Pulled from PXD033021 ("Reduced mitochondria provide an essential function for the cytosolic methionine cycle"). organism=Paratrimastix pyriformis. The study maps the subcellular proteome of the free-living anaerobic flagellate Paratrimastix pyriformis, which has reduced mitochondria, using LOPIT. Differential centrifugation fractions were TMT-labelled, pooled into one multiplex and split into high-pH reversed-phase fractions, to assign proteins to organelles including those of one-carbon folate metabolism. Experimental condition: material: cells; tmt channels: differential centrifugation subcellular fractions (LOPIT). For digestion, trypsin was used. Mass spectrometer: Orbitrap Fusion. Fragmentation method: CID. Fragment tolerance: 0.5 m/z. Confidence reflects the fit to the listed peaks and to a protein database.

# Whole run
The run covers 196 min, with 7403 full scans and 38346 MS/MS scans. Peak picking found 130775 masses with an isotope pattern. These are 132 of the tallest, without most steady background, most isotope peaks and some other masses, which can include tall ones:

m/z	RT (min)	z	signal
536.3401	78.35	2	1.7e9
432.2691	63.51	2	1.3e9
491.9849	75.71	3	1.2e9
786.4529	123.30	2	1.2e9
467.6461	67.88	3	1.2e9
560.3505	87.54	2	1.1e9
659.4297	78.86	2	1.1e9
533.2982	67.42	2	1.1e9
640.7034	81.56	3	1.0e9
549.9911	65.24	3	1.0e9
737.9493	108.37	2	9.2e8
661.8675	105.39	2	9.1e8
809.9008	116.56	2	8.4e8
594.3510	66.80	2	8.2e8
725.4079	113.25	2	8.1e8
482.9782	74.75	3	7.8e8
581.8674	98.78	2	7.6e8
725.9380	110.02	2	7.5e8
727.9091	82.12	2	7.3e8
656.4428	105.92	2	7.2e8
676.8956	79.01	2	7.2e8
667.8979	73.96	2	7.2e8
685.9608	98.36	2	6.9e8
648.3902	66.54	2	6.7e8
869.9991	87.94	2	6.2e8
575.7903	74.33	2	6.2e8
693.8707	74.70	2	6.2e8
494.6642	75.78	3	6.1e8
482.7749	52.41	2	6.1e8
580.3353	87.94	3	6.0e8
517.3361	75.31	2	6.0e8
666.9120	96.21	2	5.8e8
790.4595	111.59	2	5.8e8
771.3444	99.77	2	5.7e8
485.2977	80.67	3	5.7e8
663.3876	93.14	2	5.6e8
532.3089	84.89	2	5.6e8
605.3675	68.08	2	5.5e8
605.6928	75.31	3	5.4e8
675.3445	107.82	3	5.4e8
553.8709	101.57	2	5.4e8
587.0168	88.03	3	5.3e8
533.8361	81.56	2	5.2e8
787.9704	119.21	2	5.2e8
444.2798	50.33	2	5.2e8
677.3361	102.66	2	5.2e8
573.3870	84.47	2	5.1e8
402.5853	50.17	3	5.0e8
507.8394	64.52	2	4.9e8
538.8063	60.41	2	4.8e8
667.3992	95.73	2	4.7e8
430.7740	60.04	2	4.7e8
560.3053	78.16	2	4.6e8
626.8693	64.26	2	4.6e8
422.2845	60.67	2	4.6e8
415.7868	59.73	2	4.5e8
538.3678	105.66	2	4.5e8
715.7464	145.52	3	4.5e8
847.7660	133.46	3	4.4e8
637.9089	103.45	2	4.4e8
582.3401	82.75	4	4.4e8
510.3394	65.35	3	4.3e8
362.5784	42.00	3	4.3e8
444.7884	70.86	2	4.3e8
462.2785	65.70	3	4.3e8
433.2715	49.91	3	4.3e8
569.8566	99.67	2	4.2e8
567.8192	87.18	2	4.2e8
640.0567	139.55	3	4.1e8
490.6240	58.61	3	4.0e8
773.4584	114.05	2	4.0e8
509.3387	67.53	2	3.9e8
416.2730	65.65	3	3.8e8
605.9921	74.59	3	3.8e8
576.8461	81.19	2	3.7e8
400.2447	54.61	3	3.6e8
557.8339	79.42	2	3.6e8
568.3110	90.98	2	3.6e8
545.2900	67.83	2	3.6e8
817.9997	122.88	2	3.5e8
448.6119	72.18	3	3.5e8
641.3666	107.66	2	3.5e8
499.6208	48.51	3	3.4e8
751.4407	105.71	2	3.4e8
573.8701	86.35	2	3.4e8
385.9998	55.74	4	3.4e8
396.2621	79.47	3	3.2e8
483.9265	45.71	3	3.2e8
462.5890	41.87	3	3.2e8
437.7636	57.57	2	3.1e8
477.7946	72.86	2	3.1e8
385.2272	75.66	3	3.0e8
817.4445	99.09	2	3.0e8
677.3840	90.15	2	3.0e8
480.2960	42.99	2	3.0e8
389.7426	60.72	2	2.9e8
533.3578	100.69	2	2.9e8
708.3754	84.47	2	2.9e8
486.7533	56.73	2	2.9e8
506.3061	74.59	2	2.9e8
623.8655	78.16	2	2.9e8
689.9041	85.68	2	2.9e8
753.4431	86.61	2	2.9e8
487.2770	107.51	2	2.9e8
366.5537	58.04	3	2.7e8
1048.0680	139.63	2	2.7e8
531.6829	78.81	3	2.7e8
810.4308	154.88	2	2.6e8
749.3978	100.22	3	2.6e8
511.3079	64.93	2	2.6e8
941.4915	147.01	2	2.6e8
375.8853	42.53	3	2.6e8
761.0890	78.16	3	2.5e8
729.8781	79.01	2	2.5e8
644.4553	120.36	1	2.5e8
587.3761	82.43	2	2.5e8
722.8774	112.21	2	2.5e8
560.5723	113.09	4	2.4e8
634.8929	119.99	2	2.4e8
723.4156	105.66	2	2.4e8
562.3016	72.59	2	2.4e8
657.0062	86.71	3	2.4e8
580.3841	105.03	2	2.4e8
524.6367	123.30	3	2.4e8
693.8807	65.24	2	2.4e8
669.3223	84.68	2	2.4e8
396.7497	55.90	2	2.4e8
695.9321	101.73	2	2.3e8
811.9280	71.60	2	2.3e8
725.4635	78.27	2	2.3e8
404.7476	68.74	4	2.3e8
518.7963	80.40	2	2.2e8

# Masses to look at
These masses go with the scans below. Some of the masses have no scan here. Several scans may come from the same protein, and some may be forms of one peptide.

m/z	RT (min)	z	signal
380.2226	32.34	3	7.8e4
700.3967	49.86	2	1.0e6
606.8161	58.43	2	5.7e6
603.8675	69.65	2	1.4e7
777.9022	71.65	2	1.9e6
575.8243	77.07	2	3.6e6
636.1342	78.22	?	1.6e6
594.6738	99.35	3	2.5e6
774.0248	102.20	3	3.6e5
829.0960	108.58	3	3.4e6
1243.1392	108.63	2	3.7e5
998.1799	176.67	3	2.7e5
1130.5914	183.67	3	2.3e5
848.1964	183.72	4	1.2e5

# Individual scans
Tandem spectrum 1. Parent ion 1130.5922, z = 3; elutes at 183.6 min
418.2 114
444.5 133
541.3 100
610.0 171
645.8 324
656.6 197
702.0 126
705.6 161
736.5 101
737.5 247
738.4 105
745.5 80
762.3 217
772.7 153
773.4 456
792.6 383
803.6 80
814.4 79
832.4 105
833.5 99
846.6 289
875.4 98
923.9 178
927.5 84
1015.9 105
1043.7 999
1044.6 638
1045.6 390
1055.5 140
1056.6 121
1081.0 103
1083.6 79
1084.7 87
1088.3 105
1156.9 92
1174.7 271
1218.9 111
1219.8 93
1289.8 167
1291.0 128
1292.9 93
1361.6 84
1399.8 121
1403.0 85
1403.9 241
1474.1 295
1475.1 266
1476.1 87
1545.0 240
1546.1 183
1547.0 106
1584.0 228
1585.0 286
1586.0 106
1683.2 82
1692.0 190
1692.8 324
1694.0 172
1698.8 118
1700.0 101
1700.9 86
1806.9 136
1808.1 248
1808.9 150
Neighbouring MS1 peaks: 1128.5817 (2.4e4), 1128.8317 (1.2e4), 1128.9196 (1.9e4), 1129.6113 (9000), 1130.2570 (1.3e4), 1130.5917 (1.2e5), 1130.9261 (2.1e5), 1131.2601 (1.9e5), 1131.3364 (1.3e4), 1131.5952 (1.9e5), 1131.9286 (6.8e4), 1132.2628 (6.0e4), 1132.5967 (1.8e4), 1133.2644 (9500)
Top candidate: [+229.1629]-TLPSGELQYALAAFDPSGADIPLAGWTAATR (99%)
Annotated peaks: {"y4": 418.2, "b2": 444.5, "b3": 541.3, "b10(2+)": 645.8, "y6": 705.6, "y7-NH3": 745.5, "y7": 762.3, "b13(2+)": 773.4, "y16(2+)": 792.6, "b6": 814.4, "y18(2+)": 923.9, "b18-H2O(2+)": 1015.9, "y10": 1043.7, "y10 M+1": 1044.6, "y11": 1156.9, "b9": 1218.9, "b9 M+1": 1219.8, "b10": 1289.8, "b10 M+1": 1291.0, "y14": 1399.8, "b11": 1403.0, "y29(2+) or b12": 1474.1, "b13": 1545.0, "b13 M+1": 1546.1, "y16": 1584.0, "b14": 1692.0, "y17": 1698.8, "b15": 1806.9}

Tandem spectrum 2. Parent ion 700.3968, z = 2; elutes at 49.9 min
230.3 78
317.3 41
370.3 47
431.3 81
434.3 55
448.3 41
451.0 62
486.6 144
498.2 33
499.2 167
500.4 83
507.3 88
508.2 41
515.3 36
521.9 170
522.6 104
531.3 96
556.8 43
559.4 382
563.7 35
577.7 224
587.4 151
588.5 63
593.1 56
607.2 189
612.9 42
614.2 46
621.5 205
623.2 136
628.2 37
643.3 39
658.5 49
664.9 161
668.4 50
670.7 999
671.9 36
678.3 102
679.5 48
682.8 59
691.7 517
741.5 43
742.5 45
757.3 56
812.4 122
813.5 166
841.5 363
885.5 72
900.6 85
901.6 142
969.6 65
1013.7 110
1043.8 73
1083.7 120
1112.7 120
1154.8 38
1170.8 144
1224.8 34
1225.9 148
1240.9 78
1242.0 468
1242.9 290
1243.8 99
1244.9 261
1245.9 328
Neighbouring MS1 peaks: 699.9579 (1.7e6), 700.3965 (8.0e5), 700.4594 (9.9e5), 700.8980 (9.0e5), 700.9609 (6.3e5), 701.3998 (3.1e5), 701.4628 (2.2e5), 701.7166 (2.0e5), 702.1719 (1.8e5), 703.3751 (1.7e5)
Top candidate: [+229.1629]-SNQPTQQVLR (99%)
Annotated peaks: {"b1": 317.3, "y3-NH3": 370.3, "b2": 431.3, "a3": 531.3, "b3": 559.4, "prec-H2O(2+)": 691.7, "y7": 841.5, "b6": 885.5, "y8": 969.6, "b7": 1013.7, "y9": 1083.7, "b8": 1112.7, "b9": 1225.9}

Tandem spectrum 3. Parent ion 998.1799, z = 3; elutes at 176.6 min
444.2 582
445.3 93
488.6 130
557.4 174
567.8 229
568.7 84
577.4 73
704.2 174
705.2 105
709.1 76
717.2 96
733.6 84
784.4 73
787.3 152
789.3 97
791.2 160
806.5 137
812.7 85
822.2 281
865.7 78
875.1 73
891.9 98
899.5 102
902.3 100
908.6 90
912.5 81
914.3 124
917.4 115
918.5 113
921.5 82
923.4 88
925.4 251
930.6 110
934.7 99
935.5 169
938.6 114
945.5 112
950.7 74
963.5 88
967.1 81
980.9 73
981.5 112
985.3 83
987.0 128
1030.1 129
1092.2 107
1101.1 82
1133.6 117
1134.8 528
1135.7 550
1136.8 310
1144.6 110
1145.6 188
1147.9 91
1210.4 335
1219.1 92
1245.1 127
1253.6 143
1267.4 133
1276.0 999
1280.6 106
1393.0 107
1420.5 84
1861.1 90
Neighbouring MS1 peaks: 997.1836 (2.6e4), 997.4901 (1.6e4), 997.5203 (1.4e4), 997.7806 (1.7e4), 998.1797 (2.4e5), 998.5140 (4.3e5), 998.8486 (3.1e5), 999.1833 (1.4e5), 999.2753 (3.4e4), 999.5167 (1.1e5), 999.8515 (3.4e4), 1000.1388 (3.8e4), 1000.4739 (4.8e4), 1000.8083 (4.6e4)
Top candidate: NLLFGNFQPLPTSAAASEPVFSFLPGDR (90%)
Annotated peaks: {"y4": 444.2, "y4 M+1": 445.3, "y5": 557.4, "y10(2+)": 567.8, "y7": 791.2, "b7": 806.5, "b16(2+)": 822.2, "b17(2+)": 865.7, "y18(2+)": 925.4, "b8": 934.7, "y8": 938.6, "y19(2+)": 981.5, "y20(2+)": 1030.1, "y10": 1134.8, "b10": 1144.6, "b23(2+)": 1219.1, "y24(2+)": 1253.6}

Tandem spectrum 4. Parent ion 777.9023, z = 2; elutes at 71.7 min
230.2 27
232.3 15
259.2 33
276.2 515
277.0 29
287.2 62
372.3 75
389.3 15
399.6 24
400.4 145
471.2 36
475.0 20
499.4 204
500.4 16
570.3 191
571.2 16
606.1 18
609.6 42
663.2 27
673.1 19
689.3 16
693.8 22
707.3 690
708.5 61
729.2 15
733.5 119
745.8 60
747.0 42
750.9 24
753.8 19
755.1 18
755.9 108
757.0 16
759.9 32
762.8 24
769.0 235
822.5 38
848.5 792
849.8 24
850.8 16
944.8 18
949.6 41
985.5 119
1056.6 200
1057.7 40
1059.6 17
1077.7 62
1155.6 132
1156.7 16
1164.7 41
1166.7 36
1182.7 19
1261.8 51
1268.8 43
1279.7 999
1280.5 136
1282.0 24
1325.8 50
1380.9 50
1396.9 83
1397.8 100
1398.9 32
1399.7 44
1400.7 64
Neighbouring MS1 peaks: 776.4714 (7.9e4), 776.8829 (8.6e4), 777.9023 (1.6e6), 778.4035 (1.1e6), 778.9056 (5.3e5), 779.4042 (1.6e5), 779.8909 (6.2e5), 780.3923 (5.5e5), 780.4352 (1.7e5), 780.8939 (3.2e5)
Top candidate: [+229.1629]-GLVAYDTQSDTR (99%)
Annotated peaks: {"y2": 276.2, "b1": 287.2, "a2": 372.3, "b2": 400.4, "b3": 499.4, "b3 M+1": 500.4, "b4": 570.3, "b4 M+1": 571.2, "y6": 707.3, "b5": 733.5, "prec-H2O(2+)": 769.0, "y7": 822.5, "b6": 848.5, "b7": 949.6, "y8": 985.5, "y9": 1056.6, "y9 M+1": 1057.7, "b8-H2O": 1059.6, "b8": 1077.7, "y10": 1155.6, "y10 M+1": 1156.7, "b9": 1164.7, "b10": 1279.7, "b10 M+1": 1280.5, "b11": 1380.9}

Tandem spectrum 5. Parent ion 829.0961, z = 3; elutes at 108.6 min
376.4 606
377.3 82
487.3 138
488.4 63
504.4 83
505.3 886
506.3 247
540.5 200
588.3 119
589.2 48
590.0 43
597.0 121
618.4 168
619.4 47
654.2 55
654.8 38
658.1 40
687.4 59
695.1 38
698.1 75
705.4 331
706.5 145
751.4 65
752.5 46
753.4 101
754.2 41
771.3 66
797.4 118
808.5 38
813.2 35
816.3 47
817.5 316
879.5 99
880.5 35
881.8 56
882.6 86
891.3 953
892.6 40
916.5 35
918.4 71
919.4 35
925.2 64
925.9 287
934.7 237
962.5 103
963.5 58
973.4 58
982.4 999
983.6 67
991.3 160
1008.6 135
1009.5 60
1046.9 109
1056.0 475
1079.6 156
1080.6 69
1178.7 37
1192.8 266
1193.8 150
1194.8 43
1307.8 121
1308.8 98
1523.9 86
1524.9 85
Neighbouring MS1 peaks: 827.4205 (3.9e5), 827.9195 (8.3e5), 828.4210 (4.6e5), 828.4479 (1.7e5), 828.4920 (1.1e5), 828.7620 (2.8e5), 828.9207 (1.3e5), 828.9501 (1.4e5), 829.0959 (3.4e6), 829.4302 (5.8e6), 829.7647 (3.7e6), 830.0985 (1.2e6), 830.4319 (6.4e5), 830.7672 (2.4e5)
Top candidate: [+229.1629]-SGLTYQEALDSEQESLEK[+229.1629] (99%)
Annotated peaks: {"y1": 376.4, "y1 M+1": 377.3, "b3": 487.3, "y2": 505.3, "y2 M+1": 506.3, "b8(2+)": 540.5, "b4": 588.3, "b4 M+1": 589.2, "b9(2+)": 597.0, "y3": 618.4, "y3 M+1": 619.4, "y4-H2O": 687.4, "b11(2+)": 698.1, "y4": 705.4, "y4 M+1": 706.5, "b5": 751.4, "b12-H2O(2+)": 753.4, "b13-H2O(2+) or y5-NH3": 817.5, "b6": 879.5, "b6 M+1": 880.5, "b14(2+)": 891.3, "b15(2+)": 934.7, "y6": 962.5, "y6 M+1": 963.5, "b16-H2O(2+)": 982.4, "b16(2+) or y15-H2O(2+)": 991.3, "b7": 1008.6, "b7 M+1": 1009.5, "b8": 1079.6, "b8 M+1": 1080.6, "y8": 1178.7, "b9": 1192.8, "b9 M+1": 1193.8, "b10": 1307.8, "b10 M+1": 1308.8, "b12": 1523.9, "b12 M+1": 1524.9}

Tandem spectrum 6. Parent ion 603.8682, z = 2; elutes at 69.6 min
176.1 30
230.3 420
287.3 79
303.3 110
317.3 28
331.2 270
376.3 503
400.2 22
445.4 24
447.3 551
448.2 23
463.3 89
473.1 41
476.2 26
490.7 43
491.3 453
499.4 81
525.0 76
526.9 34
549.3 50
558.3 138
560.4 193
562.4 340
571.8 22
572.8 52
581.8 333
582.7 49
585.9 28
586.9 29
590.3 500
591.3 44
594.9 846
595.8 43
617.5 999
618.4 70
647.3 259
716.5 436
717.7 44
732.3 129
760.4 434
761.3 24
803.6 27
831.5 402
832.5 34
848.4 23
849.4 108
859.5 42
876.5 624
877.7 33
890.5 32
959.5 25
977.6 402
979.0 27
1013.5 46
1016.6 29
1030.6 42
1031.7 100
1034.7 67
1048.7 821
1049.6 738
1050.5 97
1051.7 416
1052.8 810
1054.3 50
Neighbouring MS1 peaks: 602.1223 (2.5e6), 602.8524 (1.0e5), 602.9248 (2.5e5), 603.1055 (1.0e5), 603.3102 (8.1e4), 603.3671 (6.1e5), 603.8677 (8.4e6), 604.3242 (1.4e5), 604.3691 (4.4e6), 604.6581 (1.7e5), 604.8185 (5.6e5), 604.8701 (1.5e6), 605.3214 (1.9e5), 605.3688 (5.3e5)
Top candidate: [+229.1629]-TC[+57.0215]VGLAK[+229.1629] (99%)
Annotated peaks: {"a1": 303.3, "b1": 331.2, "y1": 376.3, "y2": 447.3, "y2 M+1": 448.2, "a2": 463.3, "b2": 491.3, "y3": 560.4, "a3": 562.4, "b3": 590.3, "b3 M+1": 591.3, "prec-H2O(2+)": 594.9, "y4": 617.5, "y4 M+1": 618.4, "b4": 647.3, "y5": 716.5, "b5": 760.4, "b5 M+1": 761.3, "b6": 831.5, "b6 M+1": 832.5, "y6-NH3": 859.5, "y6": 876.5, "y6 M+1": 877.7}

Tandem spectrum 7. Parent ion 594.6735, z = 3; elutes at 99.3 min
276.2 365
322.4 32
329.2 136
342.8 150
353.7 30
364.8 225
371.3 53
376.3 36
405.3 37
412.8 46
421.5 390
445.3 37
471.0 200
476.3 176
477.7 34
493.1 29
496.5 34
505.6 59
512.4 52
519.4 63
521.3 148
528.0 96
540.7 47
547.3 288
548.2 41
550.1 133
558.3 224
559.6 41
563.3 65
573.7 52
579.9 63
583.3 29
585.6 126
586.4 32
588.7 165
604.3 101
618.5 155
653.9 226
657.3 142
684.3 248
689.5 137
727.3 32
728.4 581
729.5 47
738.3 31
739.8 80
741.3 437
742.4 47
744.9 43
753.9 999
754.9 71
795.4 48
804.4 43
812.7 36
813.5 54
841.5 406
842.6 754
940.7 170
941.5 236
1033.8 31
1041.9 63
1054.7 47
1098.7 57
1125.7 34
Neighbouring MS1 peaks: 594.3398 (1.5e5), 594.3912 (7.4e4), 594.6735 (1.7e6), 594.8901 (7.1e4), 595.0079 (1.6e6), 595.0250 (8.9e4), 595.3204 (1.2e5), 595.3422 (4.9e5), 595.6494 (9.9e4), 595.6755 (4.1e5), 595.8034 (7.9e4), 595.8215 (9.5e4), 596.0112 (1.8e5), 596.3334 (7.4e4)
Top candidate: [+229.1629]-TNIVALVTGHAAETR (99%)
Annotated peaks: {"y2": 276.2, "b4(2+)": 329.2, "y6(2+)": 342.8, "b5(2+)": 364.8, "y7(2+)": 371.3, "y3": 405.3, "y8(2+) or b6(2+)": 421.5, "b2": 445.3, "b7(2+)": 471.0, "y4": 476.3, "b8-H2O(2+)": 512.4, "b8(2+)": 521.3, "y10(2+)": 528.0, "y5": 547.3, "y5 M+1": 548.2, "b9(2+)": 550.1, "b3": 558.3, "y11(2+)": 563.3, "prec-H2O(3+)": 588.7, "y12-NH3(2+) or y12-H2O(2+)": 604.3, "b10(2+)": 618.5, "b11(2+)": 653.9, "b4": 657.3, "y6": 684.3, "b12(2+)": 689.5, "b5": 728.4, "b5 M+1": 729.5, "y7": 741.3, "y7 M+1": 742.4, "b13(2+)": 753.9, "b14(2+)": 804.4, "b6": 841.5, "y8": 842.6, "b7": 940.7, "y9": 941.5, "y10": 1054.7, "b9": 1098.7, "y11": 1125.7}

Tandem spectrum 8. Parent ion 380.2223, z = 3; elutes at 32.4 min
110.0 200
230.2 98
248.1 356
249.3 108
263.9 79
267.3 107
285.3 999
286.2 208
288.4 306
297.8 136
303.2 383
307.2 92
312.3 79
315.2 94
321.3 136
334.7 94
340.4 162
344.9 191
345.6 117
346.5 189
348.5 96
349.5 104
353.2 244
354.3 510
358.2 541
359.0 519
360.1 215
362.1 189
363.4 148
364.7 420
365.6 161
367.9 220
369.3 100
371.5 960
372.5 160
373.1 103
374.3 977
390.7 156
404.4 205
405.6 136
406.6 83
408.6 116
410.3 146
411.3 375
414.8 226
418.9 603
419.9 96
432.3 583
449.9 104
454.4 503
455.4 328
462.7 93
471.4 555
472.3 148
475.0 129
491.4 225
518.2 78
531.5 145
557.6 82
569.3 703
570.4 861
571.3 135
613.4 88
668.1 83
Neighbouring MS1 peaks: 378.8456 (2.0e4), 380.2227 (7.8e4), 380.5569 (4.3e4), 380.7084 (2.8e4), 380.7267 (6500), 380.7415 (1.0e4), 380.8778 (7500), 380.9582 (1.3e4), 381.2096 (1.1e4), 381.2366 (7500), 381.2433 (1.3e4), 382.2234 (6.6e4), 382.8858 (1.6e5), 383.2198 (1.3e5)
Top candidate: [+229.1629]-QLVHEQR (98%)
Annotated peaks: {"imm H": 110.0, "y4(2+)": 285.3, "y2": 303.2, "y5(2+)": 334.7, "b4(2+)": 354.3, "b1": 358.2, "prec-H2O(3+)": 374.3, "b5(2+)": 418.9, "y3": 432.3, "b2-NH3": 454.4, "b2": 471.4, "b2 M+1": 472.3, "y4": 569.3, "b3": 570.4, "b3 M+1": 571.3}

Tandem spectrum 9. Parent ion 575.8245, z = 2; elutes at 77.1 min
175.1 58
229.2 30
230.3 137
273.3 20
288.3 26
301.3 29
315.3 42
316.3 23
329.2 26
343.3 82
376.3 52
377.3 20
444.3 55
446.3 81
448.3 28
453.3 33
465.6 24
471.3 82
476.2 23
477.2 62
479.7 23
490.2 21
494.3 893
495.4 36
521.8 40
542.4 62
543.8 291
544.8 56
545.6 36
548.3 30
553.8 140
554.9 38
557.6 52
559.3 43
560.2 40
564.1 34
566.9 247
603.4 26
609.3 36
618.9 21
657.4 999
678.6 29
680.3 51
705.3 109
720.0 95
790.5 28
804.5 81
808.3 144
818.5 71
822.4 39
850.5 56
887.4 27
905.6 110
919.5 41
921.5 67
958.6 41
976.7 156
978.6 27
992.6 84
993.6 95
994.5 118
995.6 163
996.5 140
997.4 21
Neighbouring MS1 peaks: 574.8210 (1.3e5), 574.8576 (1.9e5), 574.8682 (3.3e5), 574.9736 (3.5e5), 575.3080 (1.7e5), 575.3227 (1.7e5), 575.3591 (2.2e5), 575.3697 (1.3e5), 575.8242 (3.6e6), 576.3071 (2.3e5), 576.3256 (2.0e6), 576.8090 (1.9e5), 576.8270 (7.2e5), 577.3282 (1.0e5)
Top candidate: [+229.1629]-LQADFTAR (99%)
Annotated peaks: {"y1": 175.1, "y2-NH3": 229.2, "a1": 315.3, "y3-H2O": 329.2, "b1": 343.3, "b2-H2O": 453.3, "b2": 471.3, "y4": 494.3, "y4 M+1": 495.4, "b3": 542.4, "prec-H2O(2+)": 566.9, "y5": 609.3, "b4": 657.4, "y6": 680.3, "y7-H2O": 790.5, "b5": 804.5, "y7": 808.3, "b6-H2O": 887.4, "b6": 905.6, "b7-H2O": 958.6}

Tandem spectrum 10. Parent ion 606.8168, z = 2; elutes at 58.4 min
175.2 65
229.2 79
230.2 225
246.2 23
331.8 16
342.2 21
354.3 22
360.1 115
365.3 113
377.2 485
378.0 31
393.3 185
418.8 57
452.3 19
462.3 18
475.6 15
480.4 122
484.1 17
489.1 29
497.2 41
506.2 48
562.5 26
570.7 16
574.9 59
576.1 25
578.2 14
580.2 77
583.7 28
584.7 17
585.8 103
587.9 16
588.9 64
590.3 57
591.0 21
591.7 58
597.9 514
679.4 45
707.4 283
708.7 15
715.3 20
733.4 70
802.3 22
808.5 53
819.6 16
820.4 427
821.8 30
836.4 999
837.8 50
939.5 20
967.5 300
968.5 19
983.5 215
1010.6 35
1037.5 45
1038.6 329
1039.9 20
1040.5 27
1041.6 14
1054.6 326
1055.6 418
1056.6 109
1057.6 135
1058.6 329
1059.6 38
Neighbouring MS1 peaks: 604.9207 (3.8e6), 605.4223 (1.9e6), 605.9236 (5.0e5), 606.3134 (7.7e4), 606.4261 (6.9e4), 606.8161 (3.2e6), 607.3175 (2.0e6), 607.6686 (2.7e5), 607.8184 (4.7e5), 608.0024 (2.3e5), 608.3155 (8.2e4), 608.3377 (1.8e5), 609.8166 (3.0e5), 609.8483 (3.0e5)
Top candidate: [+229.1629]-YSQVEMAR (99%)
Annotated peaks: {"y1": 175.2, "y2-NH3": 229.2, "y2": 246.2, "y3-NH3": 360.1, "a1": 365.3, "y3": 377.2, "y3 M+1": 378.0, "b1": 393.3, "a2": 452.3, "b2-H2O": 462.3, "b2": 480.4, "y4": 506.2, "b3-H2O": 590.3, "prec-H2O(2+)": 597.9, "b4": 707.4, "y6": 733.4, "a5": 808.5, "y7": 820.4, "b5": 836.4, "a6": 939.5, "b6": 967.5, "b6 M+1": 968.5, "a7": 1010.6, "b7": 1038.6}

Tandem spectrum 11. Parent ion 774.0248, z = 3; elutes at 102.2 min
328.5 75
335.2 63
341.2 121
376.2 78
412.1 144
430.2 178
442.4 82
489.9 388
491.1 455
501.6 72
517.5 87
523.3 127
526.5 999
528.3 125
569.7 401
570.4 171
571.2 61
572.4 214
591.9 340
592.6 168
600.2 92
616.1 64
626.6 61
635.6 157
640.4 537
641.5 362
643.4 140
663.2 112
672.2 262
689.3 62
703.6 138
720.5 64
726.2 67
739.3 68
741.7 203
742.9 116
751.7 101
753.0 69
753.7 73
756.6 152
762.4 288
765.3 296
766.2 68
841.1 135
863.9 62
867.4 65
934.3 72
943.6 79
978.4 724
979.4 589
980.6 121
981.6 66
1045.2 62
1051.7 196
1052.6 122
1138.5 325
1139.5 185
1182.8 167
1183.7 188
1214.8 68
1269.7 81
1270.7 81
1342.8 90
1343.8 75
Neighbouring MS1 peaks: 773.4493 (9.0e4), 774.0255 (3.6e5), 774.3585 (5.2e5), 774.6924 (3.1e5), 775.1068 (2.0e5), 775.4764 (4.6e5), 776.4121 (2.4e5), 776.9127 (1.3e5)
Top candidate: [+229.1629]-SIPLPNEAMC[+57.0215]PDDQSTC[+57.0215]R (99%)
Annotated peaks: {"y2": 335.2, "b2": 430.2, "y8(2+)": 489.9, "y4": 523.3, "b8(2+)": 526.5, "y9(2+)": 569.7, "b9(2+)": 591.9, "y10(2+)": 635.6, "b4": 640.4, "b10(2+)": 672.2, "y14(2+)": 841.1, "y8": 978.4, "b8": 1051.7, "b8 M+1": 1052.6, "y9": 1138.5, "y9 M+1": 1139.5, "b9": 1182.8, "y10": 1269.7, "y10 M+1": 1270.7, "b10": 1342.8, "b10 M+1": 1343.8}

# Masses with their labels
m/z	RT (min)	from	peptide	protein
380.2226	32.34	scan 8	[+229.1629]-QLVHEQR	SKP1 component POZ domain-containing protein (A0ABQ8UMU3)
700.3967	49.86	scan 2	[+229.1629]-SNQPTQQVLR	Uncharacterized protein (A0ABQ8UHA3)
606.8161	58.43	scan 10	[+229.1629]-YSQVEMAR	Uncharacterized protein (A0ABQ8UHA3)
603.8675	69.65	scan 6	[+229.1629]-TC[+57.0215]VGLAK[+229.1629]	Uncharacterized protein (A0ABQ8UHA3)
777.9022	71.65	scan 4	[+229.1629]-GLVAYDTQSDTR	Uncharacterized protein (A0ABQ8UHA3)
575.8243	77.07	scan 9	[+229.1629]-LQADFTAR	Bromodomain adjacent to zinc finger domain protein 1A (A0ABQ8UU62)
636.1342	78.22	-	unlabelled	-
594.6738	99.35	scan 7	[+229.1629]-TNIVALVTGHAAETR	Uncharacterized protein (A0ABQ8UHA3)
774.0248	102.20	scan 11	[+229.1629]-SIPLPNEAMC[+57.0215]PDDQSTC[+57.0215]R	Uncharacterized protein (A0ABQ8UHA3)
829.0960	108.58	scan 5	[+229.1629]-SGLTYQEALDSEQESLEK[+229.1629]	Bromodomain adjacent to zinc finger domain protein 1A (A0ABQ8UU62)
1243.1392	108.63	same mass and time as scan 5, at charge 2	[+229.1629]-SGLTYQEALDSEQESLEK[+229.1629]	Bromodomain adjacent to zinc finger domain protein 1A (A0ABQ8UU62)
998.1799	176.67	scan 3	NLLFGNFQPLPTSAAASEPVFSFLPGDR	Uncharacterized protein (A0ABQ8UHA3)
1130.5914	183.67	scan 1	[+229.1629]-TLPSGELQYALAAFDPSGADIPLAGWTAATR	Uncharacterized protein (A0ABQ8UHA3)
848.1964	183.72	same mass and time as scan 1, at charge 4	[+229.1629]-TLPSGELQYALAAFDPSGADIPLAGWTAATR	Uncharacterized protein (A0ABQ8UHA3)

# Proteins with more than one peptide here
- Scans 1, 2, 3, 4, 6, 7, 10 and 11: 8 peptides of Uncharacterized protein (PAPYR_5575, A0ABQ8UHA3). These scans cover residues 95-106, 144-150, 328-337, 375-402, 461-475, 503-510, 547-564 and 644-674 of its 936 residues.
- Scans 5 and 9: 2 peptides of Bromodomain adjacent to zinc finger domain protein 1A (PAPYR_677, A0ABQ8UU62). These scans cover residues 62-79 and 111-118 of its 1480 residues.